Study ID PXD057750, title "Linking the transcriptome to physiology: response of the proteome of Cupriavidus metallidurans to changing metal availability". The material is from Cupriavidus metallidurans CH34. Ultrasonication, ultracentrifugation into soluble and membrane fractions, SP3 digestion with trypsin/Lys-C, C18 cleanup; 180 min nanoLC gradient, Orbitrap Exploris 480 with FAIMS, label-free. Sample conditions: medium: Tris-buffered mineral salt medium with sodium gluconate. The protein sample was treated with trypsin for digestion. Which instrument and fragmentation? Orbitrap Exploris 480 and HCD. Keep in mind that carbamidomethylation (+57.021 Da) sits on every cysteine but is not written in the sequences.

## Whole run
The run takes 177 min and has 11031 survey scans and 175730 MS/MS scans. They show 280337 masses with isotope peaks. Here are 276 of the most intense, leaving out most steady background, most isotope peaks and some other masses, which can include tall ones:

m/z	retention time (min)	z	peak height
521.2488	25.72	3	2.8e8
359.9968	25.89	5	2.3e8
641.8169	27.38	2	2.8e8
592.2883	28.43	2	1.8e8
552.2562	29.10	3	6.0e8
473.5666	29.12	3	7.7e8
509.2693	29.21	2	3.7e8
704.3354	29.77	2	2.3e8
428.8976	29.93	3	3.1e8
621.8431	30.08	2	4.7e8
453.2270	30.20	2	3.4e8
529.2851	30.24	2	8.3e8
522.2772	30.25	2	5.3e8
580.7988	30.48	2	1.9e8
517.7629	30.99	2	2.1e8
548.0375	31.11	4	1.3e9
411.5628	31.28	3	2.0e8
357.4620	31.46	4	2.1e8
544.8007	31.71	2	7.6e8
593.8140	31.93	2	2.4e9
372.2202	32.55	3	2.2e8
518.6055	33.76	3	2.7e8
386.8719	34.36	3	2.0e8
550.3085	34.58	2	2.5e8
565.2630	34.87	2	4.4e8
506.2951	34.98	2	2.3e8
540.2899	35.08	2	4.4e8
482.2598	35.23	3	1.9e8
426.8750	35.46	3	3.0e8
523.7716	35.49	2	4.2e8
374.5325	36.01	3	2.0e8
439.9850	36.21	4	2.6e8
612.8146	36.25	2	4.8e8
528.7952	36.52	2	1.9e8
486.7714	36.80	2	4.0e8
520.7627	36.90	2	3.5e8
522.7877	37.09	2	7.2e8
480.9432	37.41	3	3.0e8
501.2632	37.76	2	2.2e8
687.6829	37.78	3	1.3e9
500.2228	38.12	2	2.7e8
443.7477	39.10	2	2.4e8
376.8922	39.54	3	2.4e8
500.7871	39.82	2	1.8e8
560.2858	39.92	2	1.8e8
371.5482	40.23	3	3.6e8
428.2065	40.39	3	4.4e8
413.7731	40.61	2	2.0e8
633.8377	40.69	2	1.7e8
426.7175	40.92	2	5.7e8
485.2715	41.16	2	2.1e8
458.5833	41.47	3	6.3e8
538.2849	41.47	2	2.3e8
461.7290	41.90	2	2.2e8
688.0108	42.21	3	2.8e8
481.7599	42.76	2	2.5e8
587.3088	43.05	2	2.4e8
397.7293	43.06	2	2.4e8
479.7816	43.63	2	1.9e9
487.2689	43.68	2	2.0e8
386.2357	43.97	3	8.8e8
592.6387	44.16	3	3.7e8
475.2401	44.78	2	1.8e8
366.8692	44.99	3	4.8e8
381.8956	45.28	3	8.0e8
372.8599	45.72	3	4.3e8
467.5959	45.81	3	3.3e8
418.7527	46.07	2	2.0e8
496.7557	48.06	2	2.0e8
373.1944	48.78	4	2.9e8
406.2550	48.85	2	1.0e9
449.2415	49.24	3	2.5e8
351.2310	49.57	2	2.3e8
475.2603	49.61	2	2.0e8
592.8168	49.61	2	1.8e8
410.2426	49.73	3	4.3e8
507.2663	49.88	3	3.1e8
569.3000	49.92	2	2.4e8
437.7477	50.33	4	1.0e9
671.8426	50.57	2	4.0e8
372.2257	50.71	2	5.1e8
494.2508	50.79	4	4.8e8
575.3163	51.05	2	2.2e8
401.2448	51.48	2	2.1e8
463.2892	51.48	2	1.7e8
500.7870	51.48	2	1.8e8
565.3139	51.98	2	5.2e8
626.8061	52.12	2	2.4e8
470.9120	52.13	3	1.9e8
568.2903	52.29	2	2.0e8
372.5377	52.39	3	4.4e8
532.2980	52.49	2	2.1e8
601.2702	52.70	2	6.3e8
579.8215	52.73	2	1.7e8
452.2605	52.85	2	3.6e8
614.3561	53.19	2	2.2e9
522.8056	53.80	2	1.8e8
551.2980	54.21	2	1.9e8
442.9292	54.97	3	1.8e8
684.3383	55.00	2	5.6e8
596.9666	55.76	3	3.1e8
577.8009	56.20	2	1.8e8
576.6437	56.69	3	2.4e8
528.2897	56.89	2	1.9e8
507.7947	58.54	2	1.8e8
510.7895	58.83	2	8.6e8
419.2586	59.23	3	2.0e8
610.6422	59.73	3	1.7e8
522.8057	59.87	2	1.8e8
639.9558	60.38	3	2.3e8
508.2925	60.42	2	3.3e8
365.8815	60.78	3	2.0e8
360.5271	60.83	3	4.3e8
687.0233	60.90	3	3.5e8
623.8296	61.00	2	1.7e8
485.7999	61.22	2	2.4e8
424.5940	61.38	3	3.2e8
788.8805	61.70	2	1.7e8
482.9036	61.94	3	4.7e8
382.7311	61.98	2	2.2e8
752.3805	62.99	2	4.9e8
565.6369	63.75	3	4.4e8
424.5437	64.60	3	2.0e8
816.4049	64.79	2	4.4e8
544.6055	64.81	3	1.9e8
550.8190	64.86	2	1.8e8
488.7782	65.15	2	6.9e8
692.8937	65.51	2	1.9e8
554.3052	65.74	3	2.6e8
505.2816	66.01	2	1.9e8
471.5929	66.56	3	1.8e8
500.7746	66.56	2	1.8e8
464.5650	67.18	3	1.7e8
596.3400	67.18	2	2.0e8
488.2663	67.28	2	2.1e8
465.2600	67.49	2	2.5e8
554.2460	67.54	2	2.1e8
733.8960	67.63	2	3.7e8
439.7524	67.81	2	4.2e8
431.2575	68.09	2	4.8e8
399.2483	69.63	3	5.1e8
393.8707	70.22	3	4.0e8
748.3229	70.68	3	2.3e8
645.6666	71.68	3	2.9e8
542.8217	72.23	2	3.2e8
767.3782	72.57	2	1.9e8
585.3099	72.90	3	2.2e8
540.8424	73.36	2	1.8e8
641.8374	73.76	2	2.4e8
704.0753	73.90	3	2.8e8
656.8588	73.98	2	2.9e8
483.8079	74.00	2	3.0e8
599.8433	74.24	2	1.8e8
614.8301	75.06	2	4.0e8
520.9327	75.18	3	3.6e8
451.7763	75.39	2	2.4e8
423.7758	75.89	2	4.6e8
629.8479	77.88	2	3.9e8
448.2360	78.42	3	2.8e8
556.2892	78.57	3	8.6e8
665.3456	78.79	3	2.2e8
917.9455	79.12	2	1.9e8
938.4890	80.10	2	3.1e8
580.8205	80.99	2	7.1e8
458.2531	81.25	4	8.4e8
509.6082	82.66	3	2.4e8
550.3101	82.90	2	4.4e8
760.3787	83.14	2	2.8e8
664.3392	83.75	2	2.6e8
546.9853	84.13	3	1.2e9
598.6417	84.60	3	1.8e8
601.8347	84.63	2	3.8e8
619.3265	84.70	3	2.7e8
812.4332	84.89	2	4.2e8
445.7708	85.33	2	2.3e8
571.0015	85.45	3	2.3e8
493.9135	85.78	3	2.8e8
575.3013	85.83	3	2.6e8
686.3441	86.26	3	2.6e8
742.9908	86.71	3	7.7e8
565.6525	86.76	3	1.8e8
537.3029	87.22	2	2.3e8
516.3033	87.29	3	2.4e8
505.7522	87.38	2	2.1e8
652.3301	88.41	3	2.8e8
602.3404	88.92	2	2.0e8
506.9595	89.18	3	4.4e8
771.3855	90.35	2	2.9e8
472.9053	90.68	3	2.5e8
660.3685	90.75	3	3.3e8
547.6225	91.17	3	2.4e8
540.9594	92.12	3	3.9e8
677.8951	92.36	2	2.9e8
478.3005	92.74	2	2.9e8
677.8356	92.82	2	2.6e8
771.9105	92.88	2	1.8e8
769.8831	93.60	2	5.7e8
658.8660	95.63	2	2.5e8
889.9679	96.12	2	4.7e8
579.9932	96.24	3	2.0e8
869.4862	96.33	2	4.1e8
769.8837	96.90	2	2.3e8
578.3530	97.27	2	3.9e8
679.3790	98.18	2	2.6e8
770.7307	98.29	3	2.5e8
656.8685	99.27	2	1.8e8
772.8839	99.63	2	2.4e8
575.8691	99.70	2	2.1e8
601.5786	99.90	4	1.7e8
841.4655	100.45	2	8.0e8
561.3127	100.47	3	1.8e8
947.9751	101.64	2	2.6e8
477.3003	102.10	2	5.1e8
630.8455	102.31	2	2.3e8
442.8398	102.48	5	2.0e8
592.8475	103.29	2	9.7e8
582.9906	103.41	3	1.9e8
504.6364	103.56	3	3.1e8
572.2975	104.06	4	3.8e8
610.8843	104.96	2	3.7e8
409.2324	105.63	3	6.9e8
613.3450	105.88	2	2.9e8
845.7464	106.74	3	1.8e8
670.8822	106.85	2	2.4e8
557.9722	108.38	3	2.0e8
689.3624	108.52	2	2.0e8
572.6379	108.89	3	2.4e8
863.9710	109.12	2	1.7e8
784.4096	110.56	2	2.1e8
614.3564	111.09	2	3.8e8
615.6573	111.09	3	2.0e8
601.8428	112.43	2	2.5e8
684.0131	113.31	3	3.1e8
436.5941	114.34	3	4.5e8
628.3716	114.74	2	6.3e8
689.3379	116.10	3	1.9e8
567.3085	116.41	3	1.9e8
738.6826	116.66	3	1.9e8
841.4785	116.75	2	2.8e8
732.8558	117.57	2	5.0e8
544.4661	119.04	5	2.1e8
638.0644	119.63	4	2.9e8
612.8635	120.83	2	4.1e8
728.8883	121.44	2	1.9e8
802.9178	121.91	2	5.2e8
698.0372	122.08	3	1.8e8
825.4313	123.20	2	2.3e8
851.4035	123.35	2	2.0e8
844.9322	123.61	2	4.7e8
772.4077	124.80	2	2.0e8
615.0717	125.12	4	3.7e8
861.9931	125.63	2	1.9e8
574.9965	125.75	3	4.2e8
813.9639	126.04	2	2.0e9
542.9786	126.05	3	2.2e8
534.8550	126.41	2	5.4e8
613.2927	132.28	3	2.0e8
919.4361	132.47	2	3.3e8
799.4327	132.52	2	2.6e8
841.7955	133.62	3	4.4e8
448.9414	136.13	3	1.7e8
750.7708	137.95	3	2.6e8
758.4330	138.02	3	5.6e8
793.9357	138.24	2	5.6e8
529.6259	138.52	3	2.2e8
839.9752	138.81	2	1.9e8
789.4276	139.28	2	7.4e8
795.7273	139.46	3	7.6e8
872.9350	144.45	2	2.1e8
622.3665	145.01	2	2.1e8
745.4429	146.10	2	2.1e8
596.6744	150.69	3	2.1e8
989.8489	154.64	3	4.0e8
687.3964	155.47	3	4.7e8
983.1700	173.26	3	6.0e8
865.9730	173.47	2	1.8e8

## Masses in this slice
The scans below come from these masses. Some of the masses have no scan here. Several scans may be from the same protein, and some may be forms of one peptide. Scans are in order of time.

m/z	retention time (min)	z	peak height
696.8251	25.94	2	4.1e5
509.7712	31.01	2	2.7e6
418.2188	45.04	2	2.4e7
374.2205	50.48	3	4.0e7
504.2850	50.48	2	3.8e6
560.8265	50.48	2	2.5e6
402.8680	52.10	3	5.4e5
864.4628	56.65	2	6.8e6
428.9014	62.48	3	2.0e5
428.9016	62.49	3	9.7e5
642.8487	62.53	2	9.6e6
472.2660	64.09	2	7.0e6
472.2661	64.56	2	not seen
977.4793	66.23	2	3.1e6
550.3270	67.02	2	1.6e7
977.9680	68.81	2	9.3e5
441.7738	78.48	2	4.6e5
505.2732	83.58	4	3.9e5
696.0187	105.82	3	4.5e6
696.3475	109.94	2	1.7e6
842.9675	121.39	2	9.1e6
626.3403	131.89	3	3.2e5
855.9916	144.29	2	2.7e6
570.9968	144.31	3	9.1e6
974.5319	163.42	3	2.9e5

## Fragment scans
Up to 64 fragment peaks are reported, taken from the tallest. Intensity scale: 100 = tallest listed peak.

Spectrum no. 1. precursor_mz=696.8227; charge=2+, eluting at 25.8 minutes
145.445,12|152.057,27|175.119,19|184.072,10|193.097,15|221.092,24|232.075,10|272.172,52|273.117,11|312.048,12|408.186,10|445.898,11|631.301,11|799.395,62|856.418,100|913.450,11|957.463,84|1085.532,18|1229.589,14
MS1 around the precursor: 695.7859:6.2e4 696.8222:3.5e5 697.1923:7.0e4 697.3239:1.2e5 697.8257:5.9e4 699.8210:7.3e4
Annotated peaks:
* 175.119 = y1
* 193.097 = a2
* 221.092 = b2
* 272.172 = y2
* 273.117 = int GSGA
* 631.301 = y5
* 799.395 = y7
* 856.418 = y8
* 957.463 = y9
* 1085.532 = y11
* 1229.589 = y13
Likeliest peptide: YGSGATGPATEEPR, 0.99

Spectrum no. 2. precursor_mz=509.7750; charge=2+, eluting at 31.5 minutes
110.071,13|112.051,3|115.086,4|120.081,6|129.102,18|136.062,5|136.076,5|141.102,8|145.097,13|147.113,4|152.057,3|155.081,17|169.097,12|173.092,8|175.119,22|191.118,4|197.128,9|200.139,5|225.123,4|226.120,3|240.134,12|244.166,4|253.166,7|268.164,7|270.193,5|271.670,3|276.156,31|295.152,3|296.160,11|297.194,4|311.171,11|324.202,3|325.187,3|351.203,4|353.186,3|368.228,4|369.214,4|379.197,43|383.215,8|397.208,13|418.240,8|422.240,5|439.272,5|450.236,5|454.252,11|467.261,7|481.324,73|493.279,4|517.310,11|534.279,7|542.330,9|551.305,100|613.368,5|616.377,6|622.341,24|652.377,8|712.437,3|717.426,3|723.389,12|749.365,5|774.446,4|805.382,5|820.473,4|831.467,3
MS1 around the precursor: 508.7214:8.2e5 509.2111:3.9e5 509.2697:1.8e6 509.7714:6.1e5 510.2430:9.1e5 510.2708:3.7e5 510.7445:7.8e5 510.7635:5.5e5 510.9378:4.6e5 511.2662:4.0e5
Annotated peaks:
* 110.071 = imm(H)
* 141.102 = int AP-CO
* 145.097 = int AT-CO
* 155.081 = int AT-H2O
* 169.097 = int AP
* 173.092 = int AT
* 175.119 = y1
* 197.128 = a2
* 225.123 = b2
* 240.134 = int APA
* 268.164 = a3
* 276.156 = y5²⁺
* 295.152 = y2-NH3
* 296.160 = b3
* 311.171 = int APAA
* 369.214 = a4
* 379.197 = b4-H2O
* 383.215 = y3
* 397.208 = b4
* 450.236 = b5-H2O
* 454.252 = y4
* 534.279 = y5-NH3
* 551.305 = y5
* 622.341 = y6
* 723.389 = y7
Likeliest peptide: [Gln->pyro-Glu]-QLATAPAAHR, 0.99

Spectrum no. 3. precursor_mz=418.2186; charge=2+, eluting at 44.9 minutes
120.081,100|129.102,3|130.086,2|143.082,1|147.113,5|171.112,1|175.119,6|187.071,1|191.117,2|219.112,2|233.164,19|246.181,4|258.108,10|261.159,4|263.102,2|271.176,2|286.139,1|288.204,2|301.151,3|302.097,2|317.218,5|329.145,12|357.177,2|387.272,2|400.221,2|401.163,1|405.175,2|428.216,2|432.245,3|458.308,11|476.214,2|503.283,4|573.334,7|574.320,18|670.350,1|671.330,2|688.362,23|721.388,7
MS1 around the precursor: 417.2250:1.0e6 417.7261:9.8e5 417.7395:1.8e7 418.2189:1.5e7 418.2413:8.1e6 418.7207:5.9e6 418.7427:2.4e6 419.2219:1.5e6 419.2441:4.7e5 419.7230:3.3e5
Annotated peaks:
* 120.081 = imm(F)
* 175.119 = y1
* 187.071 = int DA
* 263.102 = b2
* 302.097 = int DDA
* 387.272 = y3
* 458.308 = y4
* 573.334 = y5
* 670.350 = y6-H2O
* 671.330 = y6-NH3
* 688.362 = y6
Likeliest peptide: FDDALVR, 0.95

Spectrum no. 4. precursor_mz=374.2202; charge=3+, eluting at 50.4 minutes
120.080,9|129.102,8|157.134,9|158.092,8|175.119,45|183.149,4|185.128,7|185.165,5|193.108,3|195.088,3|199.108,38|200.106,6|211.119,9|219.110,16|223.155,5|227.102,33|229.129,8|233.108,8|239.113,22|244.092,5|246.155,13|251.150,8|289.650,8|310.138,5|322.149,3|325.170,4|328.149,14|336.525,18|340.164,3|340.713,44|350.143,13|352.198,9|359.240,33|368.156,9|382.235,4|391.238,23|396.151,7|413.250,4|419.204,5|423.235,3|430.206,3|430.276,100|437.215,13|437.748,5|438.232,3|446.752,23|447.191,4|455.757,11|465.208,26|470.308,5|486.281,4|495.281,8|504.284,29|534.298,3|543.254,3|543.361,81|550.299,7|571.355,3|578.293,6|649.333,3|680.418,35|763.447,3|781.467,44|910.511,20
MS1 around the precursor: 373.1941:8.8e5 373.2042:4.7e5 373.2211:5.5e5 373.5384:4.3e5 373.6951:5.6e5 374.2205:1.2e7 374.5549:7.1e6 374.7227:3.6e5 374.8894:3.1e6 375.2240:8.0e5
Annotated peaks:
* 157.134 = int LA-CO
* 158.092 = y1-NH3
* 175.119 = y1
* 183.149 = a2
* 185.128 = int LA
* 199.108 = int PE-CO
* 211.119 = int TH-CO
* 223.155 = int HL-CO
* 227.102 = int PE
* 229.129 = y2-NH3
* 239.113 = int TH
* 246.155 = y2
* 251.150 = int HL
* 289.650 = b5²⁺
* 310.138 = int PET-H2O
* 328.149 = int PET
* 336.525 = y9³⁺
* 340.713 = y6²⁺
* 350.143 = int ETH-H2O
* 352.198 = int THL
* 359.240 = y3
* 368.156 = int ETH
* 382.235 = y7-H2O²⁺
* 391.238 = y7²⁺
* 413.250 = y4-NH3
* 423.235 = int THLA
* 430.276 = y4
* 446.752 = y8-H2O²⁺
* 455.757 = y8²⁺
* 465.208 = int PETH
* 495.281 = y9-H2O²⁺
* 504.284 = y9²⁺
* 543.361 = y5
* 550.299 = a5
* 578.293 = b5
* 649.333 = int PETHLA
* 680.418 = y6
* 781.467 = y7
* 910.511 = y8
Likeliest peptide: LPETHLALAR, 0.99

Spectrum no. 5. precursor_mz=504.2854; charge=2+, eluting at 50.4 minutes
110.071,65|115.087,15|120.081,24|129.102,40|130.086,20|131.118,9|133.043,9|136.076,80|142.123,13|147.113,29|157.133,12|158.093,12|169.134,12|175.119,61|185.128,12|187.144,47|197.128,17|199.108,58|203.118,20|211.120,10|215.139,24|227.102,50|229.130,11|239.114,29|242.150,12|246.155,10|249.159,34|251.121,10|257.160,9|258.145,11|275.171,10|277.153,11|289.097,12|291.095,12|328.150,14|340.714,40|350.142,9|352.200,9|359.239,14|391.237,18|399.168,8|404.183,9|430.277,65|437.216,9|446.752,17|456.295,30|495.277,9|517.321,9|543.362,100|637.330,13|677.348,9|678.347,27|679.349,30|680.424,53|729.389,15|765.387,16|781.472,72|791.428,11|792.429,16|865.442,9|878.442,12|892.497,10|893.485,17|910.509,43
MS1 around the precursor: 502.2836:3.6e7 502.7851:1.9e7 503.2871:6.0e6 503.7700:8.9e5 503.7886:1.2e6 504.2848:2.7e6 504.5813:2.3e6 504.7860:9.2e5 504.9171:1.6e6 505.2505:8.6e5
Against scan 4, this peptide measures about 113.08 Da lighter. The two peak together, so the shorter may have broken off the longer in the ion source. The peaks in common include scan 4's y3, y4, y5, y6, y6²⁺, y7, y7²⁺ and y8.
Annotated peaks:
* 110.071 = imm(H)
* 157.133 = int LA-CO
* 158.093 = y1-NH3
* 175.119 = y1
* 185.128 = int LA
* 199.108 = a2
* 211.120 = int TH-CO
* 227.102 = b2
* 229.130 = y2-NH3
* 239.114 = int TH
* 246.155 = y2
* 328.150 = b3
* 340.714 = y6²⁺
* 352.200 = int THL
* 359.239 = y3
* 391.237 = y7²⁺
* 430.277 = y4
* 446.752 = y8-H2O²⁺
* 495.277 = p-H2O²⁺
* 543.362 = y5
* 680.424 = y6
* 781.472 = y7
* 892.497 = y8-H2O
* 893.485 = y8-NH3
* 910.509 = y8
Likeliest peptide: PETHLALAR, 0.99

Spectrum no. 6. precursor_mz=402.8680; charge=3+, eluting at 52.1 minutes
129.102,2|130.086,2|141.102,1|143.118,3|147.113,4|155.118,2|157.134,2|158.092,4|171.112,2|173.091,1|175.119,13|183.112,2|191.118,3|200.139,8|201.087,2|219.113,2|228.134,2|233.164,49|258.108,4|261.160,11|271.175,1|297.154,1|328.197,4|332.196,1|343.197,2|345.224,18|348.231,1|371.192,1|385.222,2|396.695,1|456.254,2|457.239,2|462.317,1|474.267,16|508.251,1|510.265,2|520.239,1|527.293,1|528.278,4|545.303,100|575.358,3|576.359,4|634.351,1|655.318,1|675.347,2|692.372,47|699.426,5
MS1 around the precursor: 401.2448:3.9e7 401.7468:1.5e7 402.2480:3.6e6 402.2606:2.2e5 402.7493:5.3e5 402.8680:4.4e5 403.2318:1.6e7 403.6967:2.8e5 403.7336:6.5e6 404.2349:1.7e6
Annotated peaks:
* 157.134 = a2
* 158.092 = y1-NH3
* 175.119 = y1
* 396.695 = y6²⁺
* 508.251 = y4
* 655.318 = y5
Likeliest peptide: AITEHFGEFR, 0.70

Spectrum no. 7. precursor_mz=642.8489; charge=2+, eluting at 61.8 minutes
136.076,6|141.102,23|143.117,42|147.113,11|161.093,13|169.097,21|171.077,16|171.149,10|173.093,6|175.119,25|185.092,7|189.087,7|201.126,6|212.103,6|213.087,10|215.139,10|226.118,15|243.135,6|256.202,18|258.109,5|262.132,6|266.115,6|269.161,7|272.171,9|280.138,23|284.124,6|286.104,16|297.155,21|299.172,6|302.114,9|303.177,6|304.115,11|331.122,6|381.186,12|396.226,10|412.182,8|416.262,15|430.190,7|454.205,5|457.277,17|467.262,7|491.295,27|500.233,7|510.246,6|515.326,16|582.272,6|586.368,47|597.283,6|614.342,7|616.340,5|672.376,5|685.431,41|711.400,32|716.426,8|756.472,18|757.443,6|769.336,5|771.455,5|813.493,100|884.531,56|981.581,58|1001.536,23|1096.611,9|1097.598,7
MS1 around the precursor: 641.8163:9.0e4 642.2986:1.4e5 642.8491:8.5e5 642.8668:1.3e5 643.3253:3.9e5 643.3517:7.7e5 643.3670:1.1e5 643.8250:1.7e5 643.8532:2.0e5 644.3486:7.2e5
Annotated peaks:
* 141.102 = int PA-CO
* 161.093 = a2
* 169.097 = int PA
* 171.077 = b2-H2O
* 175.119 = y1
* 185.092 = int DP-CO
* 189.087 = b2
* 213.087 = int DP
* 226.118 = int PAG
* 284.124 = int DPA
* 286.104 = b3-H2O
* 297.155 = int PAGA
* 299.172 = int AGAV
* 303.177 = y2
* 304.115 = b3
* 396.226 = int PAGAV
* 416.262 = y3
* 467.262 = int PAGAVA
* 491.295 = y10²⁺
* 515.326 = y4
* 586.368 = y5
* 685.431 = y6
* 756.472 = y7
* 813.493 = y8
* 884.531 = y9
* 981.581 = y10
* 1096.611 = y11
Likeliest peptide: TSDPAGAVAVLQR, 0.99

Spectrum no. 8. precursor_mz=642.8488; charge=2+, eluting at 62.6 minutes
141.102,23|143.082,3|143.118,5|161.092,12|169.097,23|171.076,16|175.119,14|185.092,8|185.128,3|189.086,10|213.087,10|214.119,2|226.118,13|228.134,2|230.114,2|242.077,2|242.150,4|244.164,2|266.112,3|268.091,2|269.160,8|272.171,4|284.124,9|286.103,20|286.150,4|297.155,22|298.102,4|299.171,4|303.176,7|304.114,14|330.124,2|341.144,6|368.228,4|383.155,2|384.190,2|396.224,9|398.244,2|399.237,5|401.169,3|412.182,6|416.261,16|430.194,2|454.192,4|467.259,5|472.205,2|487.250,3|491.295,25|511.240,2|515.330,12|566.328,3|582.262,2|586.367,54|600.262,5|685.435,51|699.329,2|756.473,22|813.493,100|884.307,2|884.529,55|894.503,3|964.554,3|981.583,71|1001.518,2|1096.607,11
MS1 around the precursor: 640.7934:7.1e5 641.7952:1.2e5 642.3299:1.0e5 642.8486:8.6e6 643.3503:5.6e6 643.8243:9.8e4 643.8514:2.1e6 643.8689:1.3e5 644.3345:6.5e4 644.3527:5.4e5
Same precursor as scan 7. Recurring here: that scan's y5, y6, y7, y8, y9, y10, y10²⁺ and y11.
Annotated peaks:
* 141.102 = int PA-CO
* 161.092 = a2
* 169.097 = int PA
* 171.076 = b2-H2O
* 175.119 = y1
* 185.092 = int DP-CO
* 189.086 = b2
* 213.087 = int DP
* 226.118 = int PAG
* 228.134 = int GAV
* 242.150 = int LQ
* 284.124 = int DPA
* 286.103 = b3-H2O
* 286.150 = y2-NH3
* 297.155 = int PAGA
* 299.171 = int AGAV
* 303.176 = y2
* 304.114 = b3
* 341.144 = int DPAG
* 383.155 = b4-H2O
* 396.224 = int PAGAV
* 399.237 = y3-NH3
* 401.169 = b4
* 416.261 = y3
* 454.192 = b5-H2O
* 467.259 = int PAGAVA
* 472.205 = b5
* 491.295 = y10²⁺
* 515.330 = y4
* 586.367 = y5
* 600.262 = b7
* 685.435 = y6
* 699.329 = b8
* 756.473 = y7
* 813.493 = y8
* 884.529 = y9
* 964.554 = y10-NH3
* 981.583 = y10
* 1096.607 = y11
Likeliest peptide: TSDPAGAVAVLQR, 0.99

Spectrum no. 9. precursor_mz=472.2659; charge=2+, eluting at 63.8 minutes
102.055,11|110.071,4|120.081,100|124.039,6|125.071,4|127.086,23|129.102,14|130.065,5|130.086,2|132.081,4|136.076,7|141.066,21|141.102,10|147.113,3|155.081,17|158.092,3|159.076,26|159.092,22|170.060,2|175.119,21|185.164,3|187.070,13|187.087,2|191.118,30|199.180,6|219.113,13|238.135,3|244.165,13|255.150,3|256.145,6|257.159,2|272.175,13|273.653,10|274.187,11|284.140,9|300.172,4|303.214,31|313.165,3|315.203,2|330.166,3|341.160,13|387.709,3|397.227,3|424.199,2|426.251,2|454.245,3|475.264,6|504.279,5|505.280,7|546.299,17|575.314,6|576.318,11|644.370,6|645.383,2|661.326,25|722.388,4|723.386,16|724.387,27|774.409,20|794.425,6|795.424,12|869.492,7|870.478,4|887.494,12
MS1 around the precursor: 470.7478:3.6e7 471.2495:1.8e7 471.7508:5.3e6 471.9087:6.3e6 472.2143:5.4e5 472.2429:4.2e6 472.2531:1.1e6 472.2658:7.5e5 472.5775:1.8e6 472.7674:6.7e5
Annotated peaks:
* 102.055 = imm(E)
* 129.102 = y1-H2O
* 130.086 = y1-NH3
* 147.113 = y1
* 159.092 = imm(W)
* 244.165 = y2
* 272.175 = a2
* 300.172 = b2
* 315.203 = y3
* 644.370 = y6
Likeliest peptide: LWSELAPK, 0.90
Apparently also in the isolation window: GEGPWLIDAGDKR, 3+, precursor 471.91. Ions: y1 175.119, b2 187.070, y2 303.214, y4 475.264, y5 546.299, y6 661.326, y7 774.409, y8 887.494

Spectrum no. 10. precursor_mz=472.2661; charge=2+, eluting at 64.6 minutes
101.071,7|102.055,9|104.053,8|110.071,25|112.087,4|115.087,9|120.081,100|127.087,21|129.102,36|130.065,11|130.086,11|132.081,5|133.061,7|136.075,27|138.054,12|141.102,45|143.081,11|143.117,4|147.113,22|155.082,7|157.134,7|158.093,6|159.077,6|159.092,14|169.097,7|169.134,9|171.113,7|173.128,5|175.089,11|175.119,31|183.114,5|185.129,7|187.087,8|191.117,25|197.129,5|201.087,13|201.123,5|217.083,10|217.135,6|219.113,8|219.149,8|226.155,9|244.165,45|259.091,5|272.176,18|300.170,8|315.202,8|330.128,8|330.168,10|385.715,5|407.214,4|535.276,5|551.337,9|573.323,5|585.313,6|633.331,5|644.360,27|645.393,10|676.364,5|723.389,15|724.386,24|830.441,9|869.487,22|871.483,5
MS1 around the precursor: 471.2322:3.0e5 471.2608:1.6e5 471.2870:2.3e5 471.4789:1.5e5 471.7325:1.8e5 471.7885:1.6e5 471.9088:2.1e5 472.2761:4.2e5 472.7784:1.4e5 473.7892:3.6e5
Same precursor as scan 9. Recurring here: scan 9's b2, y1, y2, y3 and y6.
Annotated peaks:
* 102.055 = imm(E)
* 129.102 = y1-H2O
* 130.086 = y1-NH3
* 147.113 = y1
* 159.092 = imm(W)
* 226.155 = y2-H2O
* 244.165 = y2
* 272.176 = a2
* 300.170 = b2
* 315.202 = y3
* 407.214 = y7-NH3²⁺
* 644.360 = y6
* 830.441 = y7
Likeliest peptide: LWSELAPK, 0.99

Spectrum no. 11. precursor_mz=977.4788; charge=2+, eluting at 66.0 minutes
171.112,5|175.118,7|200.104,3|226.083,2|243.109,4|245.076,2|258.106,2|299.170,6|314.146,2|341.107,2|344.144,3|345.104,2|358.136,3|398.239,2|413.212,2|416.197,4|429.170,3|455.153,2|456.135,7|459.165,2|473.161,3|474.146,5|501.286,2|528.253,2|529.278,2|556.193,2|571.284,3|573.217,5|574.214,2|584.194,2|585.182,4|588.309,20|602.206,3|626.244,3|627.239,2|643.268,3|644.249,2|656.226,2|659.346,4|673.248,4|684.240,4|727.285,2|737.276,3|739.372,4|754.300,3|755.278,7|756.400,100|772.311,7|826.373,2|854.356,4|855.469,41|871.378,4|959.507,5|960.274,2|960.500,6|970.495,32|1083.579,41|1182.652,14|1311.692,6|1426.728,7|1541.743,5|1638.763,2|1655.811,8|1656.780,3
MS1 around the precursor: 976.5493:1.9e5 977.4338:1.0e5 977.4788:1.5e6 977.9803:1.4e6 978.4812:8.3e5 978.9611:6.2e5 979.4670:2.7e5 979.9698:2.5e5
Annotated peaks:
* 171.112 = b2
* 175.118 = y1
* 200.104 = int AQ
* 243.109 = int QN
* 245.076 = int DE
* 299.170 = b3
* 314.146 = int AQN
* 344.144 = int DEV
* 345.104 = int NDD
* 358.136 = int QND
* 413.212 = b4
* 429.170 = int AQND
* 473.161 = int QNDD
* 474.146 = int NDDE
* 571.284 = y6-NH3
* 588.309 = y6
* 626.244 = b6-NH3
* 643.268 = b6
* 659.346 = y7
* 739.372 = y8-NH3
* 754.300 = b7-H2O
* 755.278 = b7-NH3
* 756.400 = y8
* 772.311 = b7
* 854.356 = b8-NH3
* 855.469 = y9
* 871.378 = b8
* 970.495 = y10
* 1083.579 = y11
* 1182.652 = y12
* 1311.692 = y13
* 1426.728 = y14
* 1541.743 = y15
* 1638.763 = y16-NH3
Likeliest peptide: VAQNDDEVIDVPAPSSAAR, 0.99

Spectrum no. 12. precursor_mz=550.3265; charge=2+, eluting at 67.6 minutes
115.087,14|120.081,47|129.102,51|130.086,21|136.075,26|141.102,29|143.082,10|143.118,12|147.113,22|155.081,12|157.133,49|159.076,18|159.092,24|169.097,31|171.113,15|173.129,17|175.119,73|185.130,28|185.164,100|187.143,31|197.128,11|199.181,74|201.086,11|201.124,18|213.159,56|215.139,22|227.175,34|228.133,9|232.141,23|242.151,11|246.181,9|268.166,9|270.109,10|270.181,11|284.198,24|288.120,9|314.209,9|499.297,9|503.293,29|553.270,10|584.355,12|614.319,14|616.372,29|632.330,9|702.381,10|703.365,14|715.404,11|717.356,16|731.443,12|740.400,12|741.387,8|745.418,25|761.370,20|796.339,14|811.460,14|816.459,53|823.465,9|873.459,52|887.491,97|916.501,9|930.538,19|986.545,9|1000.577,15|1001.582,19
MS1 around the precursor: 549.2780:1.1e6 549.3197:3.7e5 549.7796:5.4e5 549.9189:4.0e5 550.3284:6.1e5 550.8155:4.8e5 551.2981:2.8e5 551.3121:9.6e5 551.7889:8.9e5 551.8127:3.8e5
Annotated peaks:
* 175.119 = y1
* 185.164 = a2
* 213.159 = b2
* 284.198 = b3
* 314.209 = int ISL
* 503.293 = y4
* 616.372 = y5
* 745.418 = y6
* 816.459 = y7
* 887.491 = y8
* 1000.577 = y9
Likeliest peptide: VLAAEISLQR, 0.99

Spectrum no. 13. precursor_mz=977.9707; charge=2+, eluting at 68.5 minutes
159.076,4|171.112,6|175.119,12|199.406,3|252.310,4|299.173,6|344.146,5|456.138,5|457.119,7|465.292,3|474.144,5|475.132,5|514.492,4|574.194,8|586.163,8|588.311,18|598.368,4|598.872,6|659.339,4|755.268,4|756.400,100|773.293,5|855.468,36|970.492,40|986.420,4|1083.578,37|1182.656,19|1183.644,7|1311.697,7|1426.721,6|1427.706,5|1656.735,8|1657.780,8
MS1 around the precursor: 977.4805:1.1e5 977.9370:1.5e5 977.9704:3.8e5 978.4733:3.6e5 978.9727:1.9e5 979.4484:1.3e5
Against scan 11, this peptide measures about 0.98 Da heavier. Shared peaks include that scan's y7, y8, y9, y10, y11, y12, y13 and y14. Moved by the same mass: that scan's b7 to 773.293.
Annotated peaks:
* 159.076 = int SA
* 171.112 = b2
* 175.119 = y1
* 299.173 = b3
* 344.146 = int DEV
* 474.144 = int QN[Deamidated]DD
* 475.132 = int N[Deamidated]DDE
* 588.311 = y6
* 659.339 = y7
* 756.400 = y8
* 773.293 = b7
* 855.468 = y9
* 970.492 = y10
* 1083.578 = y11
* 1182.656 = y12
* 1311.697 = y13
* 1426.721 = y14
Likeliest peptide: VAQN[Deamidated]DDEVIDVPAPSSAAR, 0.85

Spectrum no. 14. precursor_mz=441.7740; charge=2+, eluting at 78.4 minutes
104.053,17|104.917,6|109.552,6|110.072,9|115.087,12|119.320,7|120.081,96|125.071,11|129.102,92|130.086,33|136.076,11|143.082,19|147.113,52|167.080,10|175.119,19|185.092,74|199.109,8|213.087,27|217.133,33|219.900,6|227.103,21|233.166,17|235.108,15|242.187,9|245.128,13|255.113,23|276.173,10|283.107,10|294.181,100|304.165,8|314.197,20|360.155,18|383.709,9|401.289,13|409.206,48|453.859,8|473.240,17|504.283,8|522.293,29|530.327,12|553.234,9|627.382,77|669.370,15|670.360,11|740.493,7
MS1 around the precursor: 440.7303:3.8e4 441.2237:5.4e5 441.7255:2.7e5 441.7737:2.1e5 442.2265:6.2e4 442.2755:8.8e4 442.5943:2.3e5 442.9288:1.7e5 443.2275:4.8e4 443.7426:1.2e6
Annotated peaks:
* 115.087 = a2
* 125.071 = b2-H2O
* 143.082 = b2
* 175.119 = y1
* 314.197 = y5²⁺
* 401.289 = y3
* 530.327 = y4
* 627.382 = y5
Likeliest peptide: AALPELLR, 0.98

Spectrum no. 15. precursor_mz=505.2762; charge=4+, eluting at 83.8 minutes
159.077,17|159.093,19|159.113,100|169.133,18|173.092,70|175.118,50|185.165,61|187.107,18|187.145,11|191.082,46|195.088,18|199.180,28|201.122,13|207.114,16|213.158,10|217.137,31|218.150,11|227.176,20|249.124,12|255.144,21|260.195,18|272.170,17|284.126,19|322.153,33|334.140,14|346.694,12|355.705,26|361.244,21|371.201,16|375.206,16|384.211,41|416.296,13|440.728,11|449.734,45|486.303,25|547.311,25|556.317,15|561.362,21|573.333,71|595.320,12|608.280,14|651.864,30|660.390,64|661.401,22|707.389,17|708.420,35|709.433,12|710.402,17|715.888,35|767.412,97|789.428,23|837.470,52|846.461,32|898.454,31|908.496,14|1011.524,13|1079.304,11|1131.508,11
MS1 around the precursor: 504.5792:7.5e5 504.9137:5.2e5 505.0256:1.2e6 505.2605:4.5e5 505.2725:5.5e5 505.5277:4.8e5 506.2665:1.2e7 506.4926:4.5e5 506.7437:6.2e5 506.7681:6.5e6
Annotated peaks:
* 175.118 = y1
* 185.165 = a2
* 213.158 = b2
* 416.296 = y3
* 595.320 = y9²⁺
* 651.864 = y10²⁺
* 707.389 = y11-NH3²⁺
* 715.888 = y11²⁺
* 789.428 = y12²⁺
* 846.461 = y13²⁺
Likeliest peptide: IVNNFQLERPFEDLKR, 0.99

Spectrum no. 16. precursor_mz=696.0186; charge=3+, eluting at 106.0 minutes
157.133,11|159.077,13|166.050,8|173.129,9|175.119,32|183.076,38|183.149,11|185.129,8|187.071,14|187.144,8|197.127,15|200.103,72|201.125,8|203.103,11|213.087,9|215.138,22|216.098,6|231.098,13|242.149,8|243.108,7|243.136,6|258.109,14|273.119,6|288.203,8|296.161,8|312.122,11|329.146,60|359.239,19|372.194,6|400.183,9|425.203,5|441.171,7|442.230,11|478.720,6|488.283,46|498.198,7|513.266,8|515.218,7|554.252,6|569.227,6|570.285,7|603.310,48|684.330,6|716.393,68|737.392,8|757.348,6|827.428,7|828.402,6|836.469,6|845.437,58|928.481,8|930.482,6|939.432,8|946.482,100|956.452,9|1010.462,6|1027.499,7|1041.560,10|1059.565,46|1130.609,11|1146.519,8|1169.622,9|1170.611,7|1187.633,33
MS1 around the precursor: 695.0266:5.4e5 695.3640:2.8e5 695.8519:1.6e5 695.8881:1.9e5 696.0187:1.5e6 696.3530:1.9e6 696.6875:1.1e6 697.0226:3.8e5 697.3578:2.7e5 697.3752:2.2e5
Annotated peaks:
* 157.133 = int IA-CO
* 175.119 = y1
* 183.076 = b2-NH3
* 185.129 = int IA
* 187.144 = int LT-CO
* 197.127 = int LT-H2O
* 200.103 = b2
* 203.103 = int TE-CO
* 213.087 = int TE-H2O
* 215.138 = int LT
* 216.098 = int SQ
* 231.098 = int TE
* 242.149 = int IAG
* 243.108 = int AGN
* 243.136 = int EI
* 258.109 = int QE
* 273.119 = int SQG
* 288.203 = y2
* 312.122 = b3-NH3
* 329.146 = b3
* 359.239 = y3
* 425.203 = b4-NH3
* 442.230 = b4
* 488.283 = y4
* 513.266 = b5
* 570.285 = b6
* 603.310 = y5
* 684.330 = b7
* 716.393 = y6
* 827.428 = y7-H2O
* 828.402 = y7-NH3
* 845.437 = y7
* 928.481 = y8-H2O
* 946.482 = y8
* 1010.462 = b11-NH3
* 1041.560 = y9-H2O
* 1059.565 = y9
* 1130.609 = y10
* 1169.622 = y11-H2O
* 1170.611 = y11-NH3
* 1187.633 = y11
Likeliest peptide: AQEIAGNSQGALTELDEALR, 0.99

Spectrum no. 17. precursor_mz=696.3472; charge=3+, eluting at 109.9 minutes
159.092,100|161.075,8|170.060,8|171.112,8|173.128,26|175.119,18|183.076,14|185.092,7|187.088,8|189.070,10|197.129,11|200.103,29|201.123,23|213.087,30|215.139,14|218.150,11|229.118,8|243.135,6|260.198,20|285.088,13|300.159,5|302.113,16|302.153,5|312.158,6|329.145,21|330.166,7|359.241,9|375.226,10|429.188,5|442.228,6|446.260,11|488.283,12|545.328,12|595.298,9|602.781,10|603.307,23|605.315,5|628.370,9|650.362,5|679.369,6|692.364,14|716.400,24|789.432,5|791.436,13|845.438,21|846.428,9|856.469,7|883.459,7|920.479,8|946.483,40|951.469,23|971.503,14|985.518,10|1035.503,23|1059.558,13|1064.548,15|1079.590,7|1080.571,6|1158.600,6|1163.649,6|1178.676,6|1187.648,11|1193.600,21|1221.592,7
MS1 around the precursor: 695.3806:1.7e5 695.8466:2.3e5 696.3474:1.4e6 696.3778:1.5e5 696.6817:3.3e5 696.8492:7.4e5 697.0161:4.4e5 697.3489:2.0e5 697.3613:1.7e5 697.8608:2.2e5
Against scan 16, this peptide measures about 0.99 Da heavier. The peaks in common include that scan's y1, y3, y4, y5, y6, y7, y8 and y9.
Annotated peaks:
* 175.119 = y1
* 183.076 = b2-NH3
* 200.103 = b2
* 302.153 = y5²⁺
* 329.145 = b3
* 359.241 = y3
* 442.228 = b4
* 488.283 = y4
* 603.307 = y5
* 716.400 = y6
* 845.438 = y7
* 946.483 = y8
* 1059.558 = y9
Likeliest peptide: AQEIAGN[Deamidated]SQGALTELDEALR, 0.70 or AQEIAGNSQ[Deamidated]GALTELDEALR, 0.20

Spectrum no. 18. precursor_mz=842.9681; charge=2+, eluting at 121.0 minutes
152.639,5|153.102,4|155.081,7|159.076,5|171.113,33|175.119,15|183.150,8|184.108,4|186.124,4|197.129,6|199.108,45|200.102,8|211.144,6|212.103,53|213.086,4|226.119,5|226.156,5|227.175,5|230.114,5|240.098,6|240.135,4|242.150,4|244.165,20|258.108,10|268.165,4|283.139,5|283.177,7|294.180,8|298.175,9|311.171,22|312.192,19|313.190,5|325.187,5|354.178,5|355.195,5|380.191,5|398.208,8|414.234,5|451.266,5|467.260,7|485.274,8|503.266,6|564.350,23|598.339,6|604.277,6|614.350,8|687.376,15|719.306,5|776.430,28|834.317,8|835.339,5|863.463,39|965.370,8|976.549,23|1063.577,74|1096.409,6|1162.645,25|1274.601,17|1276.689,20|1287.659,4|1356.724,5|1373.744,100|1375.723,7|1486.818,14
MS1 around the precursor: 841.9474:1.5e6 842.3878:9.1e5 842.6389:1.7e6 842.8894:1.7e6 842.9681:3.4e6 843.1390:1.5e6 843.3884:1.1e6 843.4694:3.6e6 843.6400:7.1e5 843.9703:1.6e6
Annotated peaks:
* 171.113 = a2
* 175.119 = y1
* 183.150 = int PL-CO
* 184.108 = int PN-CO
* 199.108 = b2
* 211.144 = int PL
* 212.103 = int PN
* 213.086 = int PD
* 227.175 = int IL
* 294.180 = b3-H2O
* 298.175 = int LSP
* 311.171 = int PNV
* 312.192 = b3
* 325.187 = int LPN
* 451.266 = y3
* 564.350 = y4
* 687.376 = y12²⁺
* 776.430 = y6
* 863.463 = y7
* 976.549 = y8
* 1063.577 = y9
* 1162.645 = y10
* 1276.689 = y11
* 1356.724 = y12-NH3
* 1373.744 = y12
* 1486.818 = y13
Likeliest peptide: TPLPNVSLSPDILYR, 0.99
Apparently also in the isolation window: AGALTAIEQINAAGGANGNKFEAVMMDDACEPK, 4+, precursor 841.89. Ions: b3 200.102, y2 244.165, b5 414.234, b6 485.274, y5 604.277, y6 719.306, y8 965.370, y9 1096.409

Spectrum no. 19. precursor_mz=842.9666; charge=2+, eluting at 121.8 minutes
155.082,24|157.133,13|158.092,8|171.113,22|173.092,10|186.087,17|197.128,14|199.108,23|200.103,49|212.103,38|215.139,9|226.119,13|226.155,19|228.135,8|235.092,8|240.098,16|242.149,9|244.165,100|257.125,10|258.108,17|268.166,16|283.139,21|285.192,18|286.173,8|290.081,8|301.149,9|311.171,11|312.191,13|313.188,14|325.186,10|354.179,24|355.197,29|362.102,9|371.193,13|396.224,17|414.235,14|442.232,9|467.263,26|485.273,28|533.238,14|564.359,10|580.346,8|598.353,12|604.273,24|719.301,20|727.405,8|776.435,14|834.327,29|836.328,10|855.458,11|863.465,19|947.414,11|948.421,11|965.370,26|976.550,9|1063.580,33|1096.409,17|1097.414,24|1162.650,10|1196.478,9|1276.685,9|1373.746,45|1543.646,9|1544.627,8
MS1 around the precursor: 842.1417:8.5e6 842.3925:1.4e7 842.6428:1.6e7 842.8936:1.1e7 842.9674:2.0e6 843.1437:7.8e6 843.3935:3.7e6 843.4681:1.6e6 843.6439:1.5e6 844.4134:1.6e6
The same precursor as scan 18. Shared peaks include scan 18's y4, y6, y7, y8, y9, y10, y11 and y12.
Annotated peaks:
* 158.092 = y1-NH3
* 171.113 = a2
* 199.108 = b2
* 312.191 = b3
* 564.359 = y4
* 776.435 = y6
* 863.465 = y7
* 976.550 = y8
* 1063.580 = y9
* 1162.650 = y10
* 1276.685 = y11
* 1373.746 = y12
Likeliest peptide: TPLPNVSLSPDILYR, 0.99

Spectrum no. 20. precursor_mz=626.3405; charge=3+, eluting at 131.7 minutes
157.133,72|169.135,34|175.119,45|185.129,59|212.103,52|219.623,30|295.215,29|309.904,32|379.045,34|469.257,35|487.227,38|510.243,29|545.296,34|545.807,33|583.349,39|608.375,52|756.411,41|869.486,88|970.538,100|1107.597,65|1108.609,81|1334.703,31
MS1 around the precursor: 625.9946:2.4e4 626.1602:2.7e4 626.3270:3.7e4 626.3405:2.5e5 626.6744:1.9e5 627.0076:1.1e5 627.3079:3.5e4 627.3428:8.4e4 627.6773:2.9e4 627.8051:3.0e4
Annotated peaks:
* 157.133 = a2
* 175.119 = y1
* 185.129 = b2
* 212.103 = int PN
* 469.257 = y3
* 545.296 = y9-H2O²⁺
* 756.411 = y6
* 869.486 = y7
* 970.538 = y8
* 1107.597 = y9
* 1108.609 = y9 M+1
Likeliest peptide: IAPNFQVHTLSSLFFR, 0.99

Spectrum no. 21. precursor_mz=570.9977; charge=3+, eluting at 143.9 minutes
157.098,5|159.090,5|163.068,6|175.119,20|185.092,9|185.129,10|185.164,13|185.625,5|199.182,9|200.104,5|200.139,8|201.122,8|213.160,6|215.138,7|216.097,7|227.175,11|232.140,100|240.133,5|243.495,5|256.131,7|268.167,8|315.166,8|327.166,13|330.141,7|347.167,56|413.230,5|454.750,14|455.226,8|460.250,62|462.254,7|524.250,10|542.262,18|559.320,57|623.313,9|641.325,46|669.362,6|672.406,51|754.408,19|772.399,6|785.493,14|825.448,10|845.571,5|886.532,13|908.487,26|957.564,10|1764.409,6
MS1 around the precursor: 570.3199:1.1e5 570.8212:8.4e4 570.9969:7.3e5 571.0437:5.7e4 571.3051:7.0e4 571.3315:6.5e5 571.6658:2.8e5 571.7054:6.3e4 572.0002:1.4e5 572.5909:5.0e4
Annotated peaks:
* 157.098 = a2
* 175.119 = y1
* 185.092 = b2
* 185.129 = int LA
* 185.164 = int VL-CO
* 199.182 = int LL-CO
* 213.160 = int VL
* 215.138 = int TL
* 216.097 = int SQ
* 227.175 = int LL
* 232.140 = y2
* 240.133 = int PAA
* 256.131 = b3
* 315.166 = int SQV
* 327.166 = b4
* 330.141 = y3-NH3
* 347.167 = y3
* 455.226 = int PAASQ
* 460.250 = y4
* 524.250 = b6-H2O
* 542.262 = b6
* 559.320 = y5
* 623.313 = b7-H2O
* 641.325 = b7
* 672.406 = y6
* 754.408 = b8
* 785.493 = y7
* 825.448 = b9
* 886.532 = y8
* 908.487 = b10-H2O
* 957.564 = y9
Likeliest peptide: SPAASQVLATLLVLN[Deamidated]GR, 0.98

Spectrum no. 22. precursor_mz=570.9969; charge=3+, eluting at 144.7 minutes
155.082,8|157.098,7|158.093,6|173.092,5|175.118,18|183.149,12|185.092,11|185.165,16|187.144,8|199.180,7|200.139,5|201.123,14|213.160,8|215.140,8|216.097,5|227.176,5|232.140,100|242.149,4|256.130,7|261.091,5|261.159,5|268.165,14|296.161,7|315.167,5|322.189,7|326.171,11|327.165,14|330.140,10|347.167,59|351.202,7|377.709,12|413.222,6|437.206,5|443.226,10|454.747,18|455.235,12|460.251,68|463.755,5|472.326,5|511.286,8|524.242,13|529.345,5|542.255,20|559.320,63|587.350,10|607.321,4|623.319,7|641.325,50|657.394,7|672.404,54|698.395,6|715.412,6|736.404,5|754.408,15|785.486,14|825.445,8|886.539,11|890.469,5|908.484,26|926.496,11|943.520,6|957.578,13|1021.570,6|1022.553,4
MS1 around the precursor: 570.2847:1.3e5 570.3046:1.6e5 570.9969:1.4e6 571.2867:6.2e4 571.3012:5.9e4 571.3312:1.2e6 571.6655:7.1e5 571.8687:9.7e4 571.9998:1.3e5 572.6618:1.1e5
The same precursor as scan 21. The peaks in common include that scan's y2, y3, y4, y5, y6, y7, y8 and y9.
Annotated peaks:
* 155.082 = int AT-H2O
* 157.098 = a2
* 158.093 = y1-NH3
* 173.092 = int AT
* 175.118 = y1
* 185.092 = b2
* 185.165 = int VL-CO
* 187.144 = int TL-CO
* 199.180 = int LL-CO
* 213.160 = int VL
* 215.140 = int TL
* 216.097 = int SQ
* 227.176 = int LL
* 232.140 = y2
* 256.130 = b3
* 315.167 = int SQV
* 327.165 = b4
* 330.140 = y3-NH3
* 347.167 = y3
* 443.226 = y4-NH3
* 460.251 = y4
* 524.242 = b6-H2O
* 542.255 = b6
* 559.320 = y5
* 623.319 = b7-H2O
* 641.325 = b7
* 672.404 = y6
* 736.404 = b8-H2O
* 754.408 = b8
* 785.486 = y7
* 825.445 = b9
* 886.539 = y8
* 908.484 = b10-H2O
* 926.496 = b10
* 957.578 = y9
* 1021.570 = b11-H2O
* 1022.553 = b11-NH3
Likeliest peptide: SPAASQVLATLLVLN[Deamidated]GR, 0.99

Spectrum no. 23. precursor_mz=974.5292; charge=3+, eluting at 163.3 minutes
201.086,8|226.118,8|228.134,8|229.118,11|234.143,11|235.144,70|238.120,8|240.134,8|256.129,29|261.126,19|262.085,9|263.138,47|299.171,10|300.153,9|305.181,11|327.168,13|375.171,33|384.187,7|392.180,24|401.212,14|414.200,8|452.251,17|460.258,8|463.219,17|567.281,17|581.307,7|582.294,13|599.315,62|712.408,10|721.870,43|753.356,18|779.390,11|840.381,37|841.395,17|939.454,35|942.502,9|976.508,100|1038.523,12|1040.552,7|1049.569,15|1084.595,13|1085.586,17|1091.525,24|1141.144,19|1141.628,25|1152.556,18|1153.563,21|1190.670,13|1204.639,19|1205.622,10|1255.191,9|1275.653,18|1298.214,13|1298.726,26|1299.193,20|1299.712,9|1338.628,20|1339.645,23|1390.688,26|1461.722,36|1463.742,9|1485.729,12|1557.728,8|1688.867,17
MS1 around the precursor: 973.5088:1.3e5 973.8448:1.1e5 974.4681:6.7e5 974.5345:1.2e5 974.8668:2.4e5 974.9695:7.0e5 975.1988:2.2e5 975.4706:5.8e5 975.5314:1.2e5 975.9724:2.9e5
Annotated peaks:
* 228.134 = a3
* 238.120 = b3-H2O
* 256.129 = b3
* 299.171 = a4
* 327.168 = b4
* 414.200 = b5
* 721.870 = y12²⁺
* 779.390 = y13²⁺
* 1084.595 = y19²⁺
* 1141.144 = y20²⁺
* 1190.670 = y21²⁺
* 1298.214 = y23²⁺
* 1298.726 = y23²⁺ M+1
Likeliest peptide: SPAASQVLATLLVLN[Deamidated]GRWEEAEPLLSR, 0.90

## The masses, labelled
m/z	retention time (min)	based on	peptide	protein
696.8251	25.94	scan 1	YGSGATGPATEEPR	aceK
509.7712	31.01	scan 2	[Gln->pyro-Glu]-QLATAPAAHR	Tetratricopeptide TPR_2 repeat protein (Q1LRP8)
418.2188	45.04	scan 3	FDDALVR	aceK
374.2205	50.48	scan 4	LPETHLALAR	Tetratricopeptide TPR_2 repeat protein (Q1LRP8)
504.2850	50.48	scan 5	PETHLALAR	Tetratricopeptide TPR_2 repeat protein (Q1LRP8)
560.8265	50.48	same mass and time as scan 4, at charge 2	LPETHLALAR	Tetratricopeptide TPR_2 repeat protein (Q1LRP8)
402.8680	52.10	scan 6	AITEHFGEFR (uncertain)	aceK, if the peptide is right
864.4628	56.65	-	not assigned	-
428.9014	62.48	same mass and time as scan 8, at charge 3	TSDPAGAVAVLQR	Tetratricopeptide TPR_2 repeat protein (Q1LRP8)
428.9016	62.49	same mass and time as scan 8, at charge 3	TSDPAGAVAVLQR	Tetratricopeptide TPR_2 repeat protein (Q1LRP8)
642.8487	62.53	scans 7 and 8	TSDPAGAVAVLQR	Tetratricopeptide TPR_2 repeat protein (Q1LRP8)
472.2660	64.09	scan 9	LWSELAPK	Tetratricopeptide TPR_2 repeat protein (Q1LRP8)
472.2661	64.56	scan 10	LWSELAPK	Tetratricopeptide TPR_2 repeat protein (Q1LRP8)
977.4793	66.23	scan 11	VAQNDDEVIDVPAPSSAAR	Tetratricopeptide TPR_2 repeat protein (Q1LRP8)
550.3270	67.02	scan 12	VLAAEISLQR	Tetratricopeptide TPR_2 repeat protein (Q1LRP8)
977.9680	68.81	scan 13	VAQN[Deamidated]DDEVIDVPAPSSAAR	Tetratricopeptide TPR_2 repeat protein (Q1LRP8)
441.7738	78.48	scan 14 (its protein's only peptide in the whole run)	AALPELLR	acpT (rests on one peptide)
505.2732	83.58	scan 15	IVNNFQLERPFEDLKR	aceK
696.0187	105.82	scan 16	AQEIAGNSQGALTELDEALR	Tetratricopeptide TPR_2 repeat protein (Q1LRP8)
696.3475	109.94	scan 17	AQEIAGN[Deamidated]SQGALTELDEALR (uncertain)	Tetratricopeptide TPR_2 repeat protein (Q1LRP8)
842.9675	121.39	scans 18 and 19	TPLPNVSLSPDILYR	Tetratricopeptide TPR_2 repeat protein (Q1LRP8)
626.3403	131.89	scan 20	IAPNFQVHTLSSLFFR	aceK
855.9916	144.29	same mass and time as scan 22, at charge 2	SPAASQVLATLLVLN[Deamidated]GR	Tetratricopeptide TPR_2 repeat protein (Q1LRP8)
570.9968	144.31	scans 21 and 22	SPAASQVLATLLVLN[Deamidated]GR	Tetratricopeptide TPR_2 repeat protein (Q1LRP8)
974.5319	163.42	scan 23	SPAASQVLATLLVLN[Deamidated]GRWEEAEPLLSR	Tetratricopeptide TPR_2 repeat protein (Q1LRP8)

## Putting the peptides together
- Scans 1, 3, 15 and 20: 4 peptides of Isocitrate dehydrogenase kinase/phosphatase (aceK, Q1LS86). These scans cover residues 168-183, 201-216, 398-404 and 591-604 of its 607 residues. Scan 6 may belong here too.
- Scans 2, 4, 5, 7, 8, 9, 10, 11, 12, 13, 16, 17, 18, 19, 21, 22 and 23: 11 peptides of Tetratricopeptide TPR_2 repeat protein (Rmet_0292, Q1LRP8). These scans cover residues 61-79, 83-107, 152-196, 210-222 and 230-259 of its 635 residues.